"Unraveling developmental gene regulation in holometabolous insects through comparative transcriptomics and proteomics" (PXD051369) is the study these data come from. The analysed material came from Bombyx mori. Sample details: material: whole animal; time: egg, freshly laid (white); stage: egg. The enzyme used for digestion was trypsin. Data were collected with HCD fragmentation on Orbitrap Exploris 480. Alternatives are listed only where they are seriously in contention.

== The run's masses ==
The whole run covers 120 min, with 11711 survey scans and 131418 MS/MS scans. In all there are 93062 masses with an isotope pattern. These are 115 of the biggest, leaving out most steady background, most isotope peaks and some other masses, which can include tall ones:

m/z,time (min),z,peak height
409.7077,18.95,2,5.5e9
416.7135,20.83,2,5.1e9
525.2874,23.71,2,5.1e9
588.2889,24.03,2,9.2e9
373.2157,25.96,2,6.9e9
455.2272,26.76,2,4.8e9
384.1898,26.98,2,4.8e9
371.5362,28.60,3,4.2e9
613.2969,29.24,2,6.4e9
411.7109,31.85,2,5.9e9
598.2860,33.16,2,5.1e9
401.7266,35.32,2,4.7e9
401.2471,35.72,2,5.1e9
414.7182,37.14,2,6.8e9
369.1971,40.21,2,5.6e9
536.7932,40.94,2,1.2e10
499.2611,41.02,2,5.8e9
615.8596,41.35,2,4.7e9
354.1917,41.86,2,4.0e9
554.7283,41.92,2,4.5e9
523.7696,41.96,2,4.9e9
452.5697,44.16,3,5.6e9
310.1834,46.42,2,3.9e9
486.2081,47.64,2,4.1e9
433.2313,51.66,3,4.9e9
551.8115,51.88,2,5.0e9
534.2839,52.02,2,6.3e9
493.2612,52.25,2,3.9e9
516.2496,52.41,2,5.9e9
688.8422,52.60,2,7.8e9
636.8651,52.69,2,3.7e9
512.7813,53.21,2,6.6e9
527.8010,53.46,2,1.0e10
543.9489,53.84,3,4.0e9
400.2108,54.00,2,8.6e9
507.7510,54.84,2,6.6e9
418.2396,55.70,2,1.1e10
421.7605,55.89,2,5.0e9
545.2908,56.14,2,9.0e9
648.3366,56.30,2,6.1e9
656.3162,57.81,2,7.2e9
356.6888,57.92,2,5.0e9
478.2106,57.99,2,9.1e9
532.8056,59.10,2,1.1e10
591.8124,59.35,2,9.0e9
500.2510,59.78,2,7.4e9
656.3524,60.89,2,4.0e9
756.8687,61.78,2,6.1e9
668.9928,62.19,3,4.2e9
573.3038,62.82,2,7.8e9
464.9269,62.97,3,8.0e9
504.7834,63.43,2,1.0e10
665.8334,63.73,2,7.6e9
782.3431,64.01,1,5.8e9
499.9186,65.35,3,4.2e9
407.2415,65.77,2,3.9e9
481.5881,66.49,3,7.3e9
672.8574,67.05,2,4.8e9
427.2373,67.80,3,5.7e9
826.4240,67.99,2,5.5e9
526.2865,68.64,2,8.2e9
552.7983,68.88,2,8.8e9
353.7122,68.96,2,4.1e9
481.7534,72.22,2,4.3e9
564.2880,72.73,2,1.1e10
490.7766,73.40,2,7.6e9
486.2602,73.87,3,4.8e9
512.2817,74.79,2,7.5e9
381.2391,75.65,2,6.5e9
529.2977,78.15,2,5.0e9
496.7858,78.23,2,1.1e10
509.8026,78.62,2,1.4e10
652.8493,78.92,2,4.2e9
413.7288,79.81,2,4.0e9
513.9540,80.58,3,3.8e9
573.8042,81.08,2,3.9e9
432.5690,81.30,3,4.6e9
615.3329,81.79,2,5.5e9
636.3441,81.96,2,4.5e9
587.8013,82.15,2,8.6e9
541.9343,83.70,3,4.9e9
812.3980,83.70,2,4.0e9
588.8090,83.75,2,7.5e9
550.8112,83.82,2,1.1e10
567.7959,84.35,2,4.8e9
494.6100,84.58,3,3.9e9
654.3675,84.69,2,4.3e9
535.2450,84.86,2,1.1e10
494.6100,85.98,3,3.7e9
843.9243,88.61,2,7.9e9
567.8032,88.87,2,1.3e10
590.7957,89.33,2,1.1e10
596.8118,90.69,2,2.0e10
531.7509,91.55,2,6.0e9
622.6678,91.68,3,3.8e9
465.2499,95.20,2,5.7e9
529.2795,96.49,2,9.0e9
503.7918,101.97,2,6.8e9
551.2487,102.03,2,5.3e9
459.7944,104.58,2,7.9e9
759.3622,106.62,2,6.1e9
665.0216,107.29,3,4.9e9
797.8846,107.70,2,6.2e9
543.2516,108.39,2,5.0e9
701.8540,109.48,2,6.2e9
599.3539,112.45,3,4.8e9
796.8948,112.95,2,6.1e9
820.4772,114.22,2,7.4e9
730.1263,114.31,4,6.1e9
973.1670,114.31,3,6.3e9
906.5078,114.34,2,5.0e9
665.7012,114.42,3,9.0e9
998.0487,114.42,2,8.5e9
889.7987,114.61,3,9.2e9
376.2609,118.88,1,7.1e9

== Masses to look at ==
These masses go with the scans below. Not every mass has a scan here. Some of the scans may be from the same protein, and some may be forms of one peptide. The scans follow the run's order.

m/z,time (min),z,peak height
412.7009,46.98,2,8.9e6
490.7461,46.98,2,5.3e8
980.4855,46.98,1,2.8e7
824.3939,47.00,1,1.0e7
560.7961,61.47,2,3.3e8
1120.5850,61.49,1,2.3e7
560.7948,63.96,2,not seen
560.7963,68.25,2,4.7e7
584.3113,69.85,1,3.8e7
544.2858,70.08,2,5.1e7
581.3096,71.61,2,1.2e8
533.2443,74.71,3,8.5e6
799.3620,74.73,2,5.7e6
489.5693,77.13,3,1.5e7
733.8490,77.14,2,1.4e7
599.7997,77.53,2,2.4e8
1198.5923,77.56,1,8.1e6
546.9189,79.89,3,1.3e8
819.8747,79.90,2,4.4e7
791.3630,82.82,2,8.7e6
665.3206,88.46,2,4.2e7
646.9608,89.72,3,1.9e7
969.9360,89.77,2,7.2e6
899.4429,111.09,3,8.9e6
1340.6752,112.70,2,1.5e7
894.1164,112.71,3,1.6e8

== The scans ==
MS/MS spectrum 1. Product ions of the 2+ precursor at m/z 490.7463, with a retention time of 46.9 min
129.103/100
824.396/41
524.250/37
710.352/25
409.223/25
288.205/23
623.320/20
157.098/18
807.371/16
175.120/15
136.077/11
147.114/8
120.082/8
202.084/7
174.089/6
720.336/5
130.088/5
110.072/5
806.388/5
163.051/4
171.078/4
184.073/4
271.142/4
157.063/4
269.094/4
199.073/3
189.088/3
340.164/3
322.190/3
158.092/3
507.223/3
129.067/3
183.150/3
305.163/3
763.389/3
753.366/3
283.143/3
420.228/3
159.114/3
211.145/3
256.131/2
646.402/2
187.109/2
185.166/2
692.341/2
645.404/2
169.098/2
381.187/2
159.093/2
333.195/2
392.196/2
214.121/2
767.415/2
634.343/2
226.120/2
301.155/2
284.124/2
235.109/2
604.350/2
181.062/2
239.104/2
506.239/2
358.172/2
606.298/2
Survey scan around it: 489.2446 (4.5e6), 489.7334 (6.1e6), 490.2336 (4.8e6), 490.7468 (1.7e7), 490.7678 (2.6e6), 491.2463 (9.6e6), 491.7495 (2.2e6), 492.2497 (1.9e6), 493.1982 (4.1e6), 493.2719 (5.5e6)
Labelled peaks:
- a2, 129.103
- y7, 824.396
- y4, 524.250
- y6, 710.352
- y3, 409.223
- y5, 623.320
- b2, 157.098
- y7-17, 807.371
- y1, 175.120
- immonium F, 120.082
- int. NS, 202.084
- int. NS-28, 174.089
- y7-18, 806.388
- int. NS-18, 184.073
- b3, 271.142
- b4-18, 340.164
- y2, 322.190
- y1-17, 158.092
- y4-17, 507.223
- y2-17, 305.163
- int. VNS-18, 283.143
- int. SV-28, 159.114
- int. SV, 187.109
- y6-18, 692.341
- int. SV-18, 169.098
- y3-17, 392.196
- int. VN, 214.121
- int. VNS, 301.155
- int. SF, 235.109
- y4-18, 506.239
- b4, 358.172
- y5-17, 606.298
Top candidate: GVNSVDSFR - high
Protein: Low molecular mass lipoprotein 3 (LP3, Q00802) (or a close relative)

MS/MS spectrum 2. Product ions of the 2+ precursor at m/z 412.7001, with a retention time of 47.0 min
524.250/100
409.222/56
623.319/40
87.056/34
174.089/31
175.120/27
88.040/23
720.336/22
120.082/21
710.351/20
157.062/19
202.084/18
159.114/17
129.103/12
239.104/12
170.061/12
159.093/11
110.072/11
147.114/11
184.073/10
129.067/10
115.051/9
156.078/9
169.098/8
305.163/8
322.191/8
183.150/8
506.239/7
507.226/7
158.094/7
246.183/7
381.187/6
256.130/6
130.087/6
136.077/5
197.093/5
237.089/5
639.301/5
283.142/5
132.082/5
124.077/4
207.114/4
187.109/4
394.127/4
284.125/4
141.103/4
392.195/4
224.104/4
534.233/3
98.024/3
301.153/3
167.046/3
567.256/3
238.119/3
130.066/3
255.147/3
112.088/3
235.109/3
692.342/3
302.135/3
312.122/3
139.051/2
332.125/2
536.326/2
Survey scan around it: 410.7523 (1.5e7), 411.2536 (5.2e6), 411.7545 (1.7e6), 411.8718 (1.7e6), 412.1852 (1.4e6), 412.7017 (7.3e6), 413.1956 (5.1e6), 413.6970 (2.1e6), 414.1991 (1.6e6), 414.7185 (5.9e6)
Against scan 1, the neutral mass is about 156.09 Da lighter. The two peak together, so the shorter may have broken off the longer in the ion source. The peaks in common include scan 1's y1, y2, y3, y4, y5 and y6. Shifted by that mass: scan 1's b4 to 202.084 (b2 here).
Labelled peaks:
- y4, 524.250
- y3, 409.222
- y5, 623.319
- a1, 87.056
- a2, 174.089
- y1, 175.120
- immonium D, 88.040
- immonium F, 120.082
- y6, 710.351
- b2, 202.084
- int. SV-28, 159.114
- b2-18, 184.073
- int. SV-18, 169.098
- y2-17, 305.163
- y2, 322.191
- y4-18, 506.239
- y4-17, 507.226
- y1-17, 158.094
- b3-18, 283.142
- int. SF-28, 207.114
- int. SV, 187.109
- b3-17, 284.125
- y3-17, 392.195
- b3, 301.153
- immonium R-17, 112.088
- int. SF, 235.109
- y6-18, 692.342
- int. SVD, 302.135
Top candidate: NSVDSFR - high
Protein: Low molecular mass lipoprotein 3 (LP3, Q00802) (or a close relative)

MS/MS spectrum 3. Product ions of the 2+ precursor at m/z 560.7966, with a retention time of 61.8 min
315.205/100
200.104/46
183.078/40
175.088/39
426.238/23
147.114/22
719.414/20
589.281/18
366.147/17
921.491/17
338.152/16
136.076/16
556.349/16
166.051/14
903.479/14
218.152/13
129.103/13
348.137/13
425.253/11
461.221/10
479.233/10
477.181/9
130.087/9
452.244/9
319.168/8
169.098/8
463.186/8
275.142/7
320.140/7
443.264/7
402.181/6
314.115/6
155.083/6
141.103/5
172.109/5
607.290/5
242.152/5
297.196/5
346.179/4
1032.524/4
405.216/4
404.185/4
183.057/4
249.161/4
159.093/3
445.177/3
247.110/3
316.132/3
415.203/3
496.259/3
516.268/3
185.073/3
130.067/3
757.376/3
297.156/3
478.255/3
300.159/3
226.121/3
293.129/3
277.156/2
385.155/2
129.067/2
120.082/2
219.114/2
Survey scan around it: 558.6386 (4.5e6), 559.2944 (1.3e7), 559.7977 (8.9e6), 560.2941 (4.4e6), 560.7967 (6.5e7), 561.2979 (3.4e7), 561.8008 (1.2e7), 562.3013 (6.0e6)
Labelled peaks:
- y3, 315.205
- b2, 200.104
- b2-17, 183.078
- y4-17, 426.238
- y1, 147.114
- y6, 719.414
- int. W[+15.9949]Y, 366.147
- y7, 921.491
- int. W[+15.9949]Y-28, 338.152
- immonium Y, 136.076
- y5, 556.349
- y2, 218.152
- y1-18, 129.103
- y4-18, 425.253
- int. W[+15.9949]YL, 479.233
- y1-17, 130.087
- int. PA, 169.098
- y4, 443.264
- b3, 402.181
- int. PA-28, 141.103
- a2, 172.109
- int. QW[+15.9949]YL, 607.290
- int. LQ, 242.152
- y3-18, 297.196
- y8-17, 1032.524
- int. YLQ, 405.216
- int. YL-28, 249.161
- immonium W, 159.093
- int. QPA, 297.156
- int. QP, 226.121
- int. YL, 277.156
- b3-17, 385.155
Top candidate: AQW[+15.9949]YLQPAK - fairly high
Protein: Low molecular mass lipoprotein 3 (LP3, Q00802) (or a close relative)

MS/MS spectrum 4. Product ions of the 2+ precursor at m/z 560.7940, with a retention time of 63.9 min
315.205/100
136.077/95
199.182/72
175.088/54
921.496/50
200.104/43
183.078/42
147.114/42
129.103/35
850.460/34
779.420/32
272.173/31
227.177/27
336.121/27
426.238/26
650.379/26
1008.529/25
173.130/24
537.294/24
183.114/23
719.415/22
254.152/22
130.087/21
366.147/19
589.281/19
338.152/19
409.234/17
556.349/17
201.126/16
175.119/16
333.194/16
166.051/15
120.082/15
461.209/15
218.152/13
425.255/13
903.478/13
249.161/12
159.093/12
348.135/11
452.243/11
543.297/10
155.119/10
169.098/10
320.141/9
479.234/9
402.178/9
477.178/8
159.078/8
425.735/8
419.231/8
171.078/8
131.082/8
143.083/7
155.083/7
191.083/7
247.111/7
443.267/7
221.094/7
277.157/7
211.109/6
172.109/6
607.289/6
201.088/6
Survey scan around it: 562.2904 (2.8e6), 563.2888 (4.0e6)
Same precursor as scan 3, but 2 min later. Shared peaks include scan 3's b3, y1, y2, y3, y4, y5, y6 and y7.
Labelled peaks:
- y3, 315.205
- immonium Y, 136.077
- y7, 921.496
- b2, 200.104
- b2-17, 183.078
- y1, 147.114
- y1-18, 129.103
- y4-17, 426.238
- y6, 719.415
- y1-17, 130.087
- y5, 556.349
- y2-17, 201.126
- y2, 218.152
- y4-18, 425.255
- immonium W, 159.093
- int. W[+15.9949]YL, 479.234
- b3, 402.178
- y4, 443.267
- a2, 172.109
- int. QW[+15.9949]YL, 607.289
Top candidate: AQW[+15.9949]YLQPAK - fairly high
Protein: Low molecular mass lipoprotein 3 (LP3, Q00802) (or a close relative)

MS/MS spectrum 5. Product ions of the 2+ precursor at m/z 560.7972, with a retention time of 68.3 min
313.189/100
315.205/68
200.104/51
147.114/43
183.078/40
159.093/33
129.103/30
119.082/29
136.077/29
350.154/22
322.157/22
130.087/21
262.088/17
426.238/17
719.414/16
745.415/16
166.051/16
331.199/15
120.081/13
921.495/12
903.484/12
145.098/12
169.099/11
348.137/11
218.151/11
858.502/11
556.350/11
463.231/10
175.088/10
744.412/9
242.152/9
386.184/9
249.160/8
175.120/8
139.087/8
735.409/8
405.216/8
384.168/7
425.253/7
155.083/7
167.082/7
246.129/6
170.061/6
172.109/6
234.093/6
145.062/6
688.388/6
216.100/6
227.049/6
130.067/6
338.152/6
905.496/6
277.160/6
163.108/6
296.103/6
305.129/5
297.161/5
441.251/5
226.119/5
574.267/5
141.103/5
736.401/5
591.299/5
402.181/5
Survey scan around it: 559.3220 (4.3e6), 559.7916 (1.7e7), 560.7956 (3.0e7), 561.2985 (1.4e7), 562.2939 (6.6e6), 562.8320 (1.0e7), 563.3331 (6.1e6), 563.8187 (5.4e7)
Same precursor as scan 3, but 7 min later. Recurring here: that scan's b2, b3, y1, y2, y3, y5, y6 and y7.
Labelled peaks:
- y3, 315.205
- b2, 200.104
- y1, 147.114
- b2-17, 183.078
- immonium W, 159.093
- y1-18, 129.103
- immonium Y, 136.077
- y1-17, 130.087
- y4-17, 426.238
- y6, 719.414
- y7, 921.495
- y2, 218.151
- y5, 556.350
- int. YLQ, 405.216
- b3-18, 384.168
- y4-18, 425.253
- a2, 172.109
- b3, 402.181
Top candidate: AQW[+15.9949]YLQPAK - medium
Protein: Low molecular mass lipoprotein 3 (LP3, Q00802) (or a close relative), if the peptide is right

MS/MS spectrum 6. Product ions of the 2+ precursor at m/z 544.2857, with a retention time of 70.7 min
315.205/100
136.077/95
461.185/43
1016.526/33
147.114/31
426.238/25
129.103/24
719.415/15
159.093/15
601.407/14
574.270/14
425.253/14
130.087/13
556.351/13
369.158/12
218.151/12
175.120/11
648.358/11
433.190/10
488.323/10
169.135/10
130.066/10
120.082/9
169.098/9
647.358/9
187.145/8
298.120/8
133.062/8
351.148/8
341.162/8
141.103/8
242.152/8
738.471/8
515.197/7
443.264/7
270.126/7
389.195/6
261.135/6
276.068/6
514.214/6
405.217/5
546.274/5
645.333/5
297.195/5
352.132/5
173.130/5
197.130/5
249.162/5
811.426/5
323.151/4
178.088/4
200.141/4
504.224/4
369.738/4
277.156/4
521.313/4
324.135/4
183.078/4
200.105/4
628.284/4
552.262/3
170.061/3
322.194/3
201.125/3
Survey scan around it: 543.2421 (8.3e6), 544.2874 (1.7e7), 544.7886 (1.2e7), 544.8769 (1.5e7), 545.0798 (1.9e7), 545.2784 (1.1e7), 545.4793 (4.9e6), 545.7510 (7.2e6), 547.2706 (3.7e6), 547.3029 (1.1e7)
Labelled peaks: nothing assigned
Top candidate: none found

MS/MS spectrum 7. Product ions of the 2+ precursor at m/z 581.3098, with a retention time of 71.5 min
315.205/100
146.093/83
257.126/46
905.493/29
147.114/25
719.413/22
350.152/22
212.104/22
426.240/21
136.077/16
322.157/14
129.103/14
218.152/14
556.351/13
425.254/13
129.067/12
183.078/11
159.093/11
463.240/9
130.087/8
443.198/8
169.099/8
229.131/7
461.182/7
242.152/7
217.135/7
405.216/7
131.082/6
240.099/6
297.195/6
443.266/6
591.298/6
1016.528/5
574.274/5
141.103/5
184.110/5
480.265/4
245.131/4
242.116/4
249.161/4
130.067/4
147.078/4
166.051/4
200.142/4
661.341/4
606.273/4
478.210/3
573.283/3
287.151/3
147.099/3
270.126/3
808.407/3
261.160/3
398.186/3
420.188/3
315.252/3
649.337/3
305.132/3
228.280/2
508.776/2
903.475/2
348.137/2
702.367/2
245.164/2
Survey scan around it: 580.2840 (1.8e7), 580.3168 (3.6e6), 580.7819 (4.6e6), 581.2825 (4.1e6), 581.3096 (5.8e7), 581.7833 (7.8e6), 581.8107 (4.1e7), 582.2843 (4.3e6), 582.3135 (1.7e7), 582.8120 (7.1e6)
Relative to scan 3, this peptide measures about 41.03 Da heavier. The peaks in common include scan 3's y1, y2, y3, y4, y5 and y6.
Labelled peaks:
- y3, 315.205
- b2, 257.126
- y7, 905.493
- y1, 147.114
- y6, 719.413
- int. WY, 350.152
- y4-17, 426.240
- immonium Y, 136.077
- int. WY-28, 322.157
- y1-18, 129.103
- y2, 218.152
- y5, 556.351
- y4-18, 425.254
- b1, 129.067
- immonium W, 159.093
- int. WYL, 463.240
- y1-17, 130.087
- int. PA, 169.099
- a2, 229.131
- int. LQ, 242.152
- int. YLQ, 405.216
- b2-17, 240.099
- y3-18, 297.195
- y4, 443.266
- int. QWYL, 591.298
- y8-17, 1016.528
- int. PA-28, 141.103
- y2-18, 200.142
- b4, 606.273
- int. QWY, 478.210
Top candidate: [+57.0215]-AQWYLQPAK - fairly high
Protein: Low molecular mass lipoprotein 3 (LP3, Q00802) (or a close relative)

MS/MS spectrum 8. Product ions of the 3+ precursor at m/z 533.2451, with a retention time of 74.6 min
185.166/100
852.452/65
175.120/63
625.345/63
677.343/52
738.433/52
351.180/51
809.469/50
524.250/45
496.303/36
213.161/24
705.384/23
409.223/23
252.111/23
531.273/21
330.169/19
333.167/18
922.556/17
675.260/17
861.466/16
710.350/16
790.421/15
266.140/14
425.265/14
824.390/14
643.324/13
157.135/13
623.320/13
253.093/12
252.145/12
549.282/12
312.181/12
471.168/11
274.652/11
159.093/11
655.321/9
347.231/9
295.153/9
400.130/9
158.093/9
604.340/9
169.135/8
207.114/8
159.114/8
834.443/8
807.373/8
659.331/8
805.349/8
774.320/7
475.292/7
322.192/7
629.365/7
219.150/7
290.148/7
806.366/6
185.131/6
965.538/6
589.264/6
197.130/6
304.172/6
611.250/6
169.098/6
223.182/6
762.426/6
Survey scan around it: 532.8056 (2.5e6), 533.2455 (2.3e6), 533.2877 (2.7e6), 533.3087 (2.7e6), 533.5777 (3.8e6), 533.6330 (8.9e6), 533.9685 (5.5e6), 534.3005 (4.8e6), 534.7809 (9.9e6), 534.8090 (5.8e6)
Against scan 1, the neutral mass is about 617.24 Da heavier. Recurring here: that scan's y1, y2, y3, y4, y5, y6 and y7. Moved by the same mass: scan 1's b2 to 774.320 (b7 here).
Labelled peaks:
- y1, 175.120
- y4, 524.250
- y3, 409.223
- b6, 675.260
- y6, 710.350
- y7, 824.390
- y5, 623.320
- b2, 253.093
- b4, 471.168
- b3, 400.130
- y1-17, 158.093
- y7-17, 807.373
- b7, 774.320
- y2, 322.192
Top candidate: DHM[+15.9949]AFGVNSVDSFR - high
Protein: Low molecular mass lipoprotein 3 (LP3, Q00802) (or a close relative)

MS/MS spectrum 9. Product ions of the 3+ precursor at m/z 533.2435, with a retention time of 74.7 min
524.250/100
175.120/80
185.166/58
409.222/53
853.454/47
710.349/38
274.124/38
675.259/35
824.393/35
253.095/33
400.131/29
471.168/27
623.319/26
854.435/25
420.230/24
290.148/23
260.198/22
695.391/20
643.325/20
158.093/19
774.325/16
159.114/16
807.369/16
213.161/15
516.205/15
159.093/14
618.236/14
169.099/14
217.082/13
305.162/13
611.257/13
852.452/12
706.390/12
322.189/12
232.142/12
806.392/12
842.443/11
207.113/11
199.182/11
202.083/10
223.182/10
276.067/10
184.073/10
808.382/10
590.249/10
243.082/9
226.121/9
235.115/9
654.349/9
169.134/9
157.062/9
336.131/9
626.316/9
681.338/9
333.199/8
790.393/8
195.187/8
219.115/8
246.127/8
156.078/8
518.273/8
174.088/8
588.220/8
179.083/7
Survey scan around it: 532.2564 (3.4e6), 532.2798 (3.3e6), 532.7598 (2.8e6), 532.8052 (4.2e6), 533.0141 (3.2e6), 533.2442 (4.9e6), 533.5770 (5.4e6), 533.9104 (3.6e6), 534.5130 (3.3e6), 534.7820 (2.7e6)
The same precursor as scan 8 and at about the same time. Shared peaks include scan 8's b7, y1, y2, y3, y4, y5, y6 and y7.
Labelled peaks:
- y4, 524.250
- y1, 175.120
- y3, 409.222
- y6, 710.349
- b6, 675.259
- y7, 824.393
- b2, 253.095
- b3, 400.131
- b4, 471.168
- y5, 623.319
- y1-17, 158.093
- b7, 774.325
- y7-17, 807.369
- b5, 618.236
- y2-17, 305.162
- b6-64, 611.257
- y2, 322.189
- int. NS, 202.083
- int. NS-18, 184.073
- b3-64, 336.131
- int. AF, 219.115
- int. NS-28, 174.088
Top candidate: DHM[+15.9949]AFGVNSVDSFR - high
Protein: Low molecular mass lipoprotein 3 (LP3, Q00802) (or a close relative)

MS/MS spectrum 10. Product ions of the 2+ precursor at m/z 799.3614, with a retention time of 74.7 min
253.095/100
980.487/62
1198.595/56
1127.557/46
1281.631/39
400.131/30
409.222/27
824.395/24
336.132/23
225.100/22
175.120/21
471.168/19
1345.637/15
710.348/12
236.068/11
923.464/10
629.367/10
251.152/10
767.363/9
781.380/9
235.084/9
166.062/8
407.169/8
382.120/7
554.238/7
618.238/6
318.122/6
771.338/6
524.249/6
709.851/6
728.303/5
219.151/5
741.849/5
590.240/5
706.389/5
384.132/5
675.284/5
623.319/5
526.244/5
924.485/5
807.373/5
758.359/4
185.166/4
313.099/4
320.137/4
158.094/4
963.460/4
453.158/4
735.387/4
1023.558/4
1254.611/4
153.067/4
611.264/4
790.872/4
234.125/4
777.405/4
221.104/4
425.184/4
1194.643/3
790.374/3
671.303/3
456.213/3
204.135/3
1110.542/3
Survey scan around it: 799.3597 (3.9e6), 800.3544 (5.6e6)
The same neutral mass as scan 9, at another charge and at about the same time. The peaks in common include scan 9's b4, b5, y1, y3, y4, y5, y6 and y7.
Labelled peaks:
- b2, 253.095
- y9, 980.487
- y11, 1198.595
- y10, 1127.557
- y12-64, 1281.631
- b3, 400.131
- y3, 409.222
- y7, 824.395
- b3-64, 336.132
- a2, 225.100
- y1, 175.120
- b4, 471.168
- y12, 1345.637
- y6, 710.348
- y8, 923.464
- prec-64^2, 767.363
- b2-18, 235.084
- b4-64, 407.169
- b3-18, 382.120
- b5-64, 554.238
- b5, 618.238
- y4, 524.249
- y13-64^2, 709.851
- y13^2, 741.849
- a5, 590.240
- y5, 623.319
- y7-17, 807.373
- y1-17, 158.094
- y9-17, 963.460
- b4-18, 453.158
- b6-64, 611.264
Top candidate: DHM[+15.9949]AFGVNSVDSFR - high
Protein: Low molecular mass lipoprotein 3 (LP3, Q00802) (or a close relative)

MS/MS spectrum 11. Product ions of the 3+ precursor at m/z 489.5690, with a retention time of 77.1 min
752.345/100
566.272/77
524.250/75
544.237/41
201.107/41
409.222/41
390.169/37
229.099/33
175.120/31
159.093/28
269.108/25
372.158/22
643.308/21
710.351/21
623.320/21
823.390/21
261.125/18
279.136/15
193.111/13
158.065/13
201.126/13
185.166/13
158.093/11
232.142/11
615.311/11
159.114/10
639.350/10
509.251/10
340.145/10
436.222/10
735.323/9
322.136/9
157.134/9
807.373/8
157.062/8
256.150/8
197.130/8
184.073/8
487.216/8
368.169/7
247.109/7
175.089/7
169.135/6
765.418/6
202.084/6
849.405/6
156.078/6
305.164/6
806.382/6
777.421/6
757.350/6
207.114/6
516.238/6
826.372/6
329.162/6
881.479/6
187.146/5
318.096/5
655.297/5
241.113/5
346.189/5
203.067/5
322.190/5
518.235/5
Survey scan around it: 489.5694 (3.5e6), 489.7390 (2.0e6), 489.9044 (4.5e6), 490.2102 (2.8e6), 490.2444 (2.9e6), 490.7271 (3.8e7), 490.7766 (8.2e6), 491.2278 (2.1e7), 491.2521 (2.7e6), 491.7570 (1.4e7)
Relative to scan 1, this peptide measures about 486.21 Da heavier. Shared peaks include scan 1's y1, y2, y3, y4, y5 and y6. Shifted by that mass: scan 1's b2 to 643.308 (b6 here), b3 to 757.350 (b7 here).
Labelled peaks:
- y4, 524.250
- b5, 544.237
- y3, 409.222
- y1, 175.120
- b2, 269.108
- b6, 643.308
- y6, 710.351
- y5, 623.320
- y1-17, 158.093
- a6, 615.311
- b3, 340.145
- b3-18, 322.136
- y7-17, 807.373
- b4, 487.216
- y2-17, 305.164
- y7-18, 806.382
- b7, 757.350
- a5, 516.238
- b8-18, 826.372
- a2, 241.113
- y2, 322.190
Top candidate: HMAFGVNSVDSFR - high
Protein: Low molecular mass lipoprotein 3 (LP3, Q00802) (or a close relative)

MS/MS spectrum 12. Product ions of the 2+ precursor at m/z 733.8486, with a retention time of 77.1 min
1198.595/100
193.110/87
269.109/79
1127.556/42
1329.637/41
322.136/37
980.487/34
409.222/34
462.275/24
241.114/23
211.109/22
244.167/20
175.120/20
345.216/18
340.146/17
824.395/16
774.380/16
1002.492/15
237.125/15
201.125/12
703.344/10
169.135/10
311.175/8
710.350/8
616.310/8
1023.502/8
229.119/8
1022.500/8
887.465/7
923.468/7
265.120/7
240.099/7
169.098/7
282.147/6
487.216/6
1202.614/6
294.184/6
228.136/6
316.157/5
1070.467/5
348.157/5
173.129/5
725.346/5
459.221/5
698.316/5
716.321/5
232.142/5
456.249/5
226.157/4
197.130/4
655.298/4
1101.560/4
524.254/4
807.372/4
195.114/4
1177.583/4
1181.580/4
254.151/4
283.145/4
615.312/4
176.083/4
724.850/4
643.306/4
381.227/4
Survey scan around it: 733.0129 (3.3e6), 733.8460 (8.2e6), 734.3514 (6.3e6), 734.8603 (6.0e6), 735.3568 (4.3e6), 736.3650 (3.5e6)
The same neutral mass as scan 11, at another charge and at about the same time. Shared peaks include scan 11's b2, b3, b4, b6, y1, y3, y4 and y6.
Labelled peaks:
- y11, 1198.595
- b2, 269.109
- y10, 1127.556
- y12, 1329.637
- b3-18, 322.136
- y9, 980.487
- y3, 409.222
- a2, 241.114
- y1, 175.120
- b3, 340.146
- y7, 824.395
- y6, 710.350
- y8, 923.468
- b4, 487.216
- prec-18^2 iso1, 725.346
- a4, 459.221
- y4, 524.254
- y7-17, 807.372
- a6, 615.312
- prec-18^2, 724.850
- b6, 643.306
Top candidate: HMAFGVNSVDSFR - high
Protein: Low molecular mass lipoprotein 3 (LP3, Q00802) (or a close relative)

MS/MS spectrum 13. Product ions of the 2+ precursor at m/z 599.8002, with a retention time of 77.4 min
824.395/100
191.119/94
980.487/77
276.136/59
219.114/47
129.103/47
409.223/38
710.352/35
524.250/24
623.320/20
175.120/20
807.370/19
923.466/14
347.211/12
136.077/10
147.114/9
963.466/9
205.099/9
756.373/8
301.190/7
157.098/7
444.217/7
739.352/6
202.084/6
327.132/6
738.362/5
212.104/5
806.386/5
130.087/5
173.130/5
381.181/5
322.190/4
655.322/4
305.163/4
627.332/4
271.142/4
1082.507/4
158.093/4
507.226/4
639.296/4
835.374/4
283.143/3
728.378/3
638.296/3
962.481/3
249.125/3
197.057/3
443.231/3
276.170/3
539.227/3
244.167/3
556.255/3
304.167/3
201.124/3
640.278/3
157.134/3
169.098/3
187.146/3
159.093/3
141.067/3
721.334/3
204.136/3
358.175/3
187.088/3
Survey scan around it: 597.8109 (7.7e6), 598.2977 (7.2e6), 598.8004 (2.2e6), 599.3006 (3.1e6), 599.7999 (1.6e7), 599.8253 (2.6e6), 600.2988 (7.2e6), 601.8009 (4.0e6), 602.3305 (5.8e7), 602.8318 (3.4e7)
Compared with scan 1, this peptide measures about 218.11 Da heavier. Recurring here: scan 1's y1, y2, y3, y4, y5, y6 and y7.
Labelled peaks:
- y7, 824.395
- a2, 191.119
- y9, 980.487
- b3, 276.136
- b2, 219.114
- int. GV-28, 129.103
- y3, 409.223
- y6, 710.352
- y4, 524.250
- y5, 623.320
- y1, 175.120
- y7-17, 807.370
- y8, 923.466
- y9-17, 963.466
- int. FG, 205.099
- int. GV, 157.098
- int. NS, 202.084
- y7-18, 806.386
- y2, 322.190
- y2-17, 305.163
- int. GVN, 271.142
- y1-17, 158.093
- y4-17, 507.226
- y9-18, 962.481
- int. FGV, 304.167
- int. GVNS, 358.175
Top candidate: AFGVNSVDSFR - high
Protein: Low molecular mass lipoprotein 3 (LP3, Q00802) (or a close relative)

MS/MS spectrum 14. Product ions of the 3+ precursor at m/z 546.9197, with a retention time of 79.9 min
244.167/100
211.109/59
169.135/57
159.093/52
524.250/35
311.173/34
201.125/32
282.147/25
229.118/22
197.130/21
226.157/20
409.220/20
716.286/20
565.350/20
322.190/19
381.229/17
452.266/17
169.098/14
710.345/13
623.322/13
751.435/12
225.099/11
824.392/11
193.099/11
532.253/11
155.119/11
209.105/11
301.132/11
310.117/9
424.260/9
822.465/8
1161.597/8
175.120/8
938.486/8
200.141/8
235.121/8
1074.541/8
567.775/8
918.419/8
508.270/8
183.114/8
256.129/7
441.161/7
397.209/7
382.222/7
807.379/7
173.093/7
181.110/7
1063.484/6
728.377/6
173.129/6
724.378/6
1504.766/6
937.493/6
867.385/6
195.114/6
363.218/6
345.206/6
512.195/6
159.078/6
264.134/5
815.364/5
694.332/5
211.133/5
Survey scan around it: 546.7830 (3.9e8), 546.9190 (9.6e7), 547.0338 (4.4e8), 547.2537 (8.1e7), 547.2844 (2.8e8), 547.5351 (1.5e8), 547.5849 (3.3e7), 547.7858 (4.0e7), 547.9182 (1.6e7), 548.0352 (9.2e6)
Against scan 11, this peptide measures about 172.05 Da heavier. Recurring here: that scan's y1, y2, y3, y4, y5 and y6. Moved by the same mass: scan 11's b2 to 441.161 (b4 here), b3 to 512.195 (b5 here), b5 to 716.286 (b7 here), b6 to 815.364 (b8 here).
Labelled peaks:
- y4, 524.250
- y3, 409.220
- b7, 716.286
- y2, 322.190
- y6, 710.345
- y5, 623.322
- y7, 824.392
- b3, 310.117
- y1, 175.120
- b4, 441.161
- y7-17, 807.379
- b5, 512.195
- b8, 815.364
Top candidate: GDHMAFGVNSVDSFR - high
Protein: Low molecular mass lipoprotein 3 (LP3, Q00802) (or a close relative)

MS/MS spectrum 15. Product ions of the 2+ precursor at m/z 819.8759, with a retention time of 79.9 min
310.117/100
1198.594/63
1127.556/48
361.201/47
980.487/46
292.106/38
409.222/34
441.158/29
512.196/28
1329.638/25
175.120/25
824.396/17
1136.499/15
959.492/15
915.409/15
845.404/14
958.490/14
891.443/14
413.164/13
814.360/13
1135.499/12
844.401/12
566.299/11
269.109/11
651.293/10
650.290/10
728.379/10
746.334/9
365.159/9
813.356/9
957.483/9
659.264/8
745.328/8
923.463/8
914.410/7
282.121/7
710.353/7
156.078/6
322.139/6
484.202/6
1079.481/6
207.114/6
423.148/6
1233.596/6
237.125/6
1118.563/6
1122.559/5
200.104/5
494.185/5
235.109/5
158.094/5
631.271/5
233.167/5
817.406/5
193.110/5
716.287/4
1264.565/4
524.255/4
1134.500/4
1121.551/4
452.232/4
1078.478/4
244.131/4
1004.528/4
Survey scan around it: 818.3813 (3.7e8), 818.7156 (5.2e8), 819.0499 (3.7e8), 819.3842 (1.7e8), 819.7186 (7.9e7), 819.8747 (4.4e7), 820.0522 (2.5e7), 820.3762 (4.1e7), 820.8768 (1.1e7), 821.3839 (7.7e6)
The same neutral mass as scan 14, in a different charge state and at about the same time. Recurring here: that scan's b4, b5, b7, y1, y3, y4, y6 and y7.
Labelled peaks:
- b3, 310.117
- y11, 1198.594
- y10, 1127.556
- y9, 980.487
- b3-18, 292.106
- y3, 409.222
- b4, 441.158
- b5, 512.196
- y12, 1329.638
- y1, 175.120
- y7, 824.396
- a4, 413.164
- int. HM, 269.109
- b6, 659.264
- y8, 923.463
- a3, 282.121
- y6, 710.353
- a5, 484.202
- int. SF-28, 207.114
- b4-18, 423.148
- b5-18, 494.185
- int. SF, 235.109
- y1-17, 158.094
- a6, 631.271
- b7, 716.287
- y4, 524.255
Top candidate: GDHMAFGVNSVDSFR - high
Protein: Low molecular mass lipoprotein 3 (LP3, Q00802) (or a close relative)

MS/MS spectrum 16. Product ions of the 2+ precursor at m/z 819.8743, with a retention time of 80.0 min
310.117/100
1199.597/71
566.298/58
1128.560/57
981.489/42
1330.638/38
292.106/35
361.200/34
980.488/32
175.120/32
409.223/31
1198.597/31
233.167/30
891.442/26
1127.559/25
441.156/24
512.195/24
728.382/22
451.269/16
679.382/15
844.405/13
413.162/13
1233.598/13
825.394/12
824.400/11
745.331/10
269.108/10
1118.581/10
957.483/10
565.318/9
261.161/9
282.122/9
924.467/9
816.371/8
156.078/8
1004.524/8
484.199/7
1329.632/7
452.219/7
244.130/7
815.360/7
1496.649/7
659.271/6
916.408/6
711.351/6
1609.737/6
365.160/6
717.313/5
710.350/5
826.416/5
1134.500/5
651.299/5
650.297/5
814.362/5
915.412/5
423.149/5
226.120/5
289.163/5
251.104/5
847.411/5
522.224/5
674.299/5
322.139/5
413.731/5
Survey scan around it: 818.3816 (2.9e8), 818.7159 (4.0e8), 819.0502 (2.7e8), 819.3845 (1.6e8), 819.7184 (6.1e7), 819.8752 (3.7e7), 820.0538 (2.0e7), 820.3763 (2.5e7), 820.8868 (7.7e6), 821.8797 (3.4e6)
Same precursor as scan 15 and at about the same time. Recurring here: that scan's y1, y3, y6, y7, y9, y10, y11 and y12.
Labelled peaks:
- b3, 310.117
- b3-18, 292.106
- y9, 980.488
- y1, 175.120
- y3, 409.223
- y11, 1198.597
- y10, 1127.559
- b4, 441.156
- b5, 512.195
- a4, 413.162
- y7, 824.400
- a3, 282.122
- a5, 484.199
- y12, 1329.632
- b8, 815.360
- b6, 659.271
- y6, 710.350
- b4-18, 423.149
Top candidate: GDHMAFGVNSVDSFR - high
Protein: Low molecular mass lipoprotein 3 (LP3, Q00802) (or a close relative)

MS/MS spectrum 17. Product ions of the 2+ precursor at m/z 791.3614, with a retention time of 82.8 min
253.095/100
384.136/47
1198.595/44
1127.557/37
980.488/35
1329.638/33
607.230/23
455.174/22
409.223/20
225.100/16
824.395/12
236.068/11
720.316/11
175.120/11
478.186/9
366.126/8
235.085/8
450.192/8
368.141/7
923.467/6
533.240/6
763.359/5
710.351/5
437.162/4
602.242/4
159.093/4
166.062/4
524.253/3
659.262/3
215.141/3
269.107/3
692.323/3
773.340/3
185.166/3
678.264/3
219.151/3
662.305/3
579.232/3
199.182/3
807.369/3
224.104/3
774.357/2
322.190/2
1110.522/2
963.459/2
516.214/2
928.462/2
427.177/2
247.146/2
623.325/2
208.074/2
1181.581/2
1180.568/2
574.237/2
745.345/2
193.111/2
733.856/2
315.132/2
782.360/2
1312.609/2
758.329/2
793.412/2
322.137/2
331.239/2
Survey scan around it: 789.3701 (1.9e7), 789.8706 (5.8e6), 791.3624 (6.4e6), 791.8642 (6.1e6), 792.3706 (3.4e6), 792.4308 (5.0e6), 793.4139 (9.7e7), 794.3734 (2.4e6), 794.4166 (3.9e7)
Compared with scan 10, this peptide measures about 16.00 Da lighter. The peaks in common include scan 10's y4, y5, y6, y7, y8, y9, y10 and y11. Moved by the same mass, divided by the ion's charge: that scan's b3 to 384.136, b4 to 455.174, b5 to 602.242, y12 to 1329.638, y13^2 to 733.856.
Labelled peaks:
- b2, 253.095
- b3, 384.136
- y11, 1198.595
- y10, 1127.557
- y9, 980.488
- y12, 1329.638
- b4, 455.174
- y3, 409.223
- a2, 225.100
- y7, 824.395
- y1, 175.120
- b3-18, 366.126
- b2-18, 235.085
- y8, 923.467
- y6, 710.351
- b4-18, 437.162
- b5, 602.242
- y4, 524.253
- b6, 659.262
- int. HM, 269.107
- y7-17, 807.369
- y2, 322.190
- y10-17, 1110.522
- y9-17, 963.459
- a4, 427.177
- y5, 623.325
- y13^2, 733.856
- prec-18^2, 782.360
- y12-17, 1312.609
- b7, 758.329
Top candidate: DHMAFGVNSVDSFR - high
Protein: Low molecular mass lipoprotein 3 (LP3, Q00802) (or a close relative)

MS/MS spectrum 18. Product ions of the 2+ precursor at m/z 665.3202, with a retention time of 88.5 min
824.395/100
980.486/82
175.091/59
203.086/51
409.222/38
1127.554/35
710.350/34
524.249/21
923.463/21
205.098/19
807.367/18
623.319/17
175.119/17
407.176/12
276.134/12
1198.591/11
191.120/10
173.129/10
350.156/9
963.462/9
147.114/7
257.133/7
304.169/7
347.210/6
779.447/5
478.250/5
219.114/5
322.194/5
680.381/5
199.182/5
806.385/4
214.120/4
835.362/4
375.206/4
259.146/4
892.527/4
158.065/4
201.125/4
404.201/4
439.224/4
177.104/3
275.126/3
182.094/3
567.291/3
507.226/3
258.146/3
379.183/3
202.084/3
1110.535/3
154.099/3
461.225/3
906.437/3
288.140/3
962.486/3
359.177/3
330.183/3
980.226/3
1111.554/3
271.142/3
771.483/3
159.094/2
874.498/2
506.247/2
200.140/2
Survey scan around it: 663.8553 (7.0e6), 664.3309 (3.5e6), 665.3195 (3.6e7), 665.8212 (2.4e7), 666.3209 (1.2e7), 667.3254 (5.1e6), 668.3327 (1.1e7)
Against scan 13, the neutral mass is about 131.04 Da heavier. The peaks in common include scan 13's y1, y3, y4, y5, y6, y7, y8 and y9. Shifted by that mass: scan 13's b2 to 350.156 (b3 here), b3 to 407.176 (b4 here).
Labelled peaks:
- y7, 824.395
- y9, 980.486
- a2, 175.091
- b2, 203.086
- y3, 409.222
- y10, 1127.554
- y6, 710.350
- y4, 524.249
- y8, 923.463
- int. FG, 205.098
- y7-17, 807.367
- y5, 623.319
- y1, 175.119
- b4, 407.176
- int. AFG, 276.134
- y11, 1198.591
- int. AF-28, 191.120
- b3, 350.156
- y9-17, 963.462
- int. FGV, 304.169
- a5, 478.250
- int. AF, 219.114
- b8, 806.385
- int. VN, 214.120
- int. AFGV, 375.206
- int. FG-28, 177.104
- y4-17, 507.226
- a4, 379.183
- int. NS, 202.084
- y10-17, 1110.535
- y8-17, 906.437
- int. GVN, 271.142
- b5, 506.247
Top candidate: MAFGVNSVDSFR - high
Protein: Low molecular mass lipoprotein 3 (LP3, Q00802) (or a close relative)

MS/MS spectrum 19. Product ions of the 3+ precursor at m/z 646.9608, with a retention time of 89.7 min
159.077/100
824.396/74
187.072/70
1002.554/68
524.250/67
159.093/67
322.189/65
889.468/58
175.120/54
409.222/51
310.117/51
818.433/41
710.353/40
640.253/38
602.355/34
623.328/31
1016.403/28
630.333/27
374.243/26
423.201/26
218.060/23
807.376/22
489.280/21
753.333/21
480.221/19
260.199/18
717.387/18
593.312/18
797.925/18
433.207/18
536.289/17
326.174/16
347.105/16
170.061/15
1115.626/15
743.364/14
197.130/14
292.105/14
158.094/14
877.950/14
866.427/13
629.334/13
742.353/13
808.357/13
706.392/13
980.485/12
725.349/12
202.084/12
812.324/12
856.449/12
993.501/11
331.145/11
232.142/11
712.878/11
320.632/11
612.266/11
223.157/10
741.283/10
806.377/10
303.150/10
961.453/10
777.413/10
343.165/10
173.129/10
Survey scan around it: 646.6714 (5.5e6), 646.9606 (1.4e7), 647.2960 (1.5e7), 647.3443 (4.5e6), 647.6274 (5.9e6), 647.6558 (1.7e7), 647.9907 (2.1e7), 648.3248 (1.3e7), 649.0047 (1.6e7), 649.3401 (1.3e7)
Against scan 14, this peptide measures about 300.12 Da heavier. Recurring here: that scan's y1, y2, y3, y4, y6 and y7. Shifted by that mass: that scan's b4 to 741.283 (b6 here), b5 to 812.324 (b7 here), b7 to 1016.403 (b9 here).
Labelled peaks:
- y7, 824.396
- y4, 524.250
- immonium W, 159.093
- y2, 322.189
- y1, 175.120
- y3, 409.222
- int. GDH, 310.117
- y6, 710.353
- b9, 1016.403
- y1-17, 158.094
- y9, 980.485
- b7, 812.324
- b6, 741.283
- y7-18, 806.377
Top candidate: WNGDHMAFGVNSVDSFR - high
Protein: Low molecular mass lipoprotein 3 (LP3, Q00802) (or a close relative)

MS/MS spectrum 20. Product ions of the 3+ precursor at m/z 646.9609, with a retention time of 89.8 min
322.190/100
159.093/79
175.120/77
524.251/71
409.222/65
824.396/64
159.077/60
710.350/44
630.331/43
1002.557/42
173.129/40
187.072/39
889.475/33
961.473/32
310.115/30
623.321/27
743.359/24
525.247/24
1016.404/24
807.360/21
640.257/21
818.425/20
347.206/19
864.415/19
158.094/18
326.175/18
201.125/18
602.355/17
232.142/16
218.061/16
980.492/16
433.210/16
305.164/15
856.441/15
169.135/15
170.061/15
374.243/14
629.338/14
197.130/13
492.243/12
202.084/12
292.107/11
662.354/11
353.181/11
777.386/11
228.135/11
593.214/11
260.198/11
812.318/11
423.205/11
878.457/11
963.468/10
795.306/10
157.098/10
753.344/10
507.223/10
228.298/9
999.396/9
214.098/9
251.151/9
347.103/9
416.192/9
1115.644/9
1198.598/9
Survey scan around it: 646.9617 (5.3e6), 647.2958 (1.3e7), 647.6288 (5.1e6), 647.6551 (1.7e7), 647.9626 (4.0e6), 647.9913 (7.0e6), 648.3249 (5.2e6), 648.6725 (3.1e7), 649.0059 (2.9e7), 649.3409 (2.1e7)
The same precursor as scan 19 and at about the same time. Recurring here: that scan's b9, y1, y2, y3, y4, y6, y7 and y9.
Labelled peaks:
- y2, 322.190
- immonium W, 159.093
- y1, 175.120
- y4, 524.251
- y3, 409.222
- y7, 824.396
- y6, 710.350
- int. GDH, 310.115
- y5, 623.321
- b9, 1016.404
- y7-17, 807.360
- y1-17, 158.094
- y9, 980.492
- y2-17, 305.164
- int. NS, 202.084
- b5-17, 593.214
- b7, 812.318
- y9-17, 963.468
- int. GV, 157.098
- y4-17, 507.223
- b9-17, 999.396
- y11, 1198.598
Top candidate: WNGDHMAFGVNSVDSFR - high
Protein: Low molecular mass lipoprotein 3 (LP3, Q00802) (or a close relative)

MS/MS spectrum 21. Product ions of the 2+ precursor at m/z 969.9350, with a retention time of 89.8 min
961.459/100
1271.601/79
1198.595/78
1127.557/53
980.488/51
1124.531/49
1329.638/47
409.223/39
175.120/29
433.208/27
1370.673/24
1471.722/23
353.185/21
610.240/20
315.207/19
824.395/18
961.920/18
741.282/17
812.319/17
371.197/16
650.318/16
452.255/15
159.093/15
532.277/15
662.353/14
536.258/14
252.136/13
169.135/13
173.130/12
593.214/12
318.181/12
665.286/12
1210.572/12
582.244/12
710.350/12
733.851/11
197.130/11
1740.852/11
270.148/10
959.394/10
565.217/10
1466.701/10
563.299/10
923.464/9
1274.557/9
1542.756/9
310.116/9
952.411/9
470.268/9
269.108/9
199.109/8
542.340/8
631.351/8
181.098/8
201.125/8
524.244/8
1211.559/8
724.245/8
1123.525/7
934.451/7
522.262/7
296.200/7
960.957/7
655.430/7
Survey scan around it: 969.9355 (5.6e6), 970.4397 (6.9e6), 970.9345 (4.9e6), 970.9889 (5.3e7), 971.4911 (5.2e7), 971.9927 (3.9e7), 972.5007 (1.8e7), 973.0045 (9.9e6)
The same neutral mass as scan 19, at another charge and at about the same time. Shared peaks include scan 19's b6, b7, y1, y3, y6, y7 and y9.
Labelled peaks:
- y11, 1198.595
- y10, 1127.557
- y9, 980.488
- y12, 1329.638
- y3, 409.223
- y1, 175.120
- b5, 610.240
- y7, 824.395
- b6, 741.282
- b7, 812.319
- immonium W, 159.093
- b5-17, 593.214
- a5, 582.244
- y6, 710.350
- y13^2, 733.851
- b8, 959.394
- y13, 1466.701
- y8, 923.464
- int. GDH, 310.116
Top candidate: WNGDHMAFGVNSVDSFR - high
Protein: Low molecular mass lipoprotein 3 (LP3, Q00802) (or a close relative)

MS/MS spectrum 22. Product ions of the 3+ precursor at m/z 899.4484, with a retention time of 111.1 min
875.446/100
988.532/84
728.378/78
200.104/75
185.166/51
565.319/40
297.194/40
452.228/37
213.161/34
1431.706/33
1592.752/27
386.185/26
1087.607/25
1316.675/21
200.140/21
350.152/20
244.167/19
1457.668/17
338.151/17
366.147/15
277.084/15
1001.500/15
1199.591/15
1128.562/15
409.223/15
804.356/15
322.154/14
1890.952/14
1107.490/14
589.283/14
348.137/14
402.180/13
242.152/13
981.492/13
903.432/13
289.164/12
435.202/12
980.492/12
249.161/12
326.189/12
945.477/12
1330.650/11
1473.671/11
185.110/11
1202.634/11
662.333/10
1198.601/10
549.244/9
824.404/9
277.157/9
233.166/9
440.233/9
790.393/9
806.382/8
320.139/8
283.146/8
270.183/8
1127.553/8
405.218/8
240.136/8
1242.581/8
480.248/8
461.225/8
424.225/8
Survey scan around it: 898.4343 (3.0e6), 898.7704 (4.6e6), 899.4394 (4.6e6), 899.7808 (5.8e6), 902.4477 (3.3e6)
Labelled peaks: nothing assigned
Top candidate: unknown

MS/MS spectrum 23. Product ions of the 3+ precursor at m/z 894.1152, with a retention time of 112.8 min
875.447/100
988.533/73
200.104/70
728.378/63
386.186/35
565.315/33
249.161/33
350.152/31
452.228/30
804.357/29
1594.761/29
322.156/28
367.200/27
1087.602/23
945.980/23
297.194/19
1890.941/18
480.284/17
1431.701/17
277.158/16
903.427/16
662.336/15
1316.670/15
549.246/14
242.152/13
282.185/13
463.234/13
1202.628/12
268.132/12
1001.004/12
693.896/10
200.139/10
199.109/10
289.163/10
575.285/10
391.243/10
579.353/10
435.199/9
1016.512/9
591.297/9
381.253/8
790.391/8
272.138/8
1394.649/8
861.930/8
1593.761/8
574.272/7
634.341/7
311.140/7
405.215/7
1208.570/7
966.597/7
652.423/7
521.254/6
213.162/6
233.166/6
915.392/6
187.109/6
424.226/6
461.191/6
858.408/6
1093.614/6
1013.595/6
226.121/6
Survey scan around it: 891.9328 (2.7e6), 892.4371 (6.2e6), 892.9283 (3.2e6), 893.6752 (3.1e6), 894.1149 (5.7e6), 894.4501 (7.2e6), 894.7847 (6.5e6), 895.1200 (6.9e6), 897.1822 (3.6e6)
Labelled peaks:
- y6, 875.447
- y7, 988.533
- b2, 200.104
- y5, 728.378
- b3, 386.186
- y4, 565.315
- int. YL-28, 249.161
- int. WY, 350.152
- y3, 452.228
- y12, 1594.761
- int. WY-28, 322.156
- y8, 1087.602
- y15^2, 945.980
- int. PAK, 297.194
- y15, 1890.941
- y11, 1431.701
- int. YL, 277.158
- b5, 662.336
- y10, 1316.670
- b4, 549.246
- int. LQ, 242.152
- int. WYL, 463.234
- y9, 1202.628
- y16-18^2, 1001.004
- int. AK, 200.139
- y2, 289.163
- int. PAKYD, 575.285
- y3-17, 435.199
- int. QWYL, 591.297
- b6, 790.391
- y2-17, 272.138
- y13^2, 861.930
- b13, 1593.761
- a5, 634.341
- int. FY, 311.140
- int. YLQ, 405.215
- a4, 521.254
- int. VL, 213.162
- int. LFY, 424.226
- int. QP, 226.121
Top candidate: AQWYLQPAKYDNDVLFYIYNR - high
Protein: Low molecular mass lipoprotein 3 (LP3, Q00802) (or a close relative)

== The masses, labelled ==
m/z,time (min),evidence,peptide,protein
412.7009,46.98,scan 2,NSVDSFR,LP3 (or a close relative)
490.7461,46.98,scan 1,GVNSVDSFR,LP3 (or a close relative)
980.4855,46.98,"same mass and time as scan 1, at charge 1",GVNSVDSFR,LP3 (or a close relative)
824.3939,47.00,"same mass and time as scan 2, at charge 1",NSVDSFR,LP3 (or a close relative)
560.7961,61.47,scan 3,AQW[+15.9949]YLQPAK,LP3 (or a close relative)
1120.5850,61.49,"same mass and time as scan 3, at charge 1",AQW[+15.9949]YLQPAK,LP3 (or a close relative)
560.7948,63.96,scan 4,AQW[+15.9949]YLQPAK,LP3 (or a close relative)
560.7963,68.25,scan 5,AQW[+15.9949]YLQPAK (uncertain),"LP3 (or a close relative), if the peptide is right"
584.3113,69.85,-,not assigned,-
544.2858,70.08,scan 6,not assigned,-
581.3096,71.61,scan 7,[+57.0215]-AQWYLQPAK,LP3 (or a close relative)
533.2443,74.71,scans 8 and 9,DHM[+15.9949]AFGVNSVDSFR,LP3 (or a close relative)
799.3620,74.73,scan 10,DHM[+15.9949]AFGVNSVDSFR,LP3 (or a close relative)
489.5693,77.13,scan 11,HMAFGVNSVDSFR,LP3 (or a close relative)
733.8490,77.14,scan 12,HMAFGVNSVDSFR,LP3 (or a close relative)
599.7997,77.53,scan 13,AFGVNSVDSFR,LP3 (or a close relative)
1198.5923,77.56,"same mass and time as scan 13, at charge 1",AFGVNSVDSFR,LP3 (or a close relative)
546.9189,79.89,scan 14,GDHMAFGVNSVDSFR,LP3 (or a close relative)
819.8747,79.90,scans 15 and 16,GDHMAFGVNSVDSFR,LP3 (or a close relative)
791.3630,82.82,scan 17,DHMAFGVNSVDSFR,LP3 (or a close relative)
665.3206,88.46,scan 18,MAFGVNSVDSFR,LP3 (or a close relative)
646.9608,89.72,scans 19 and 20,WNGDHMAFGVNSVDSFR,LP3 (or a close relative)
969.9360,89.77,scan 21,WNGDHMAFGVNSVDSFR,LP3 (or a close relative)
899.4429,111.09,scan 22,not assigned,-
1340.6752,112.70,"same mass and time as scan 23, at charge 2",AQWYLQPAKYDNDVLFYIYNR,LP3 (or a close relative)
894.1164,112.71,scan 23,AQWYLQPAKYDNDVLFYIYNR,LP3 (or a close relative)

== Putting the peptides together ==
- Scans 1, 2, 3, 4, 7, 8, 9, 10, 11, 12, 13, 14, 15, 16, 17, 18, 19, 20, 21 and 23: 10 peptides of Low molecular mass lipoprotein 3 (LP3, Q00802). These scans cover residues 178-215 of its 256 residues. Each could also come from a close relative. Scan 5 may belong here too.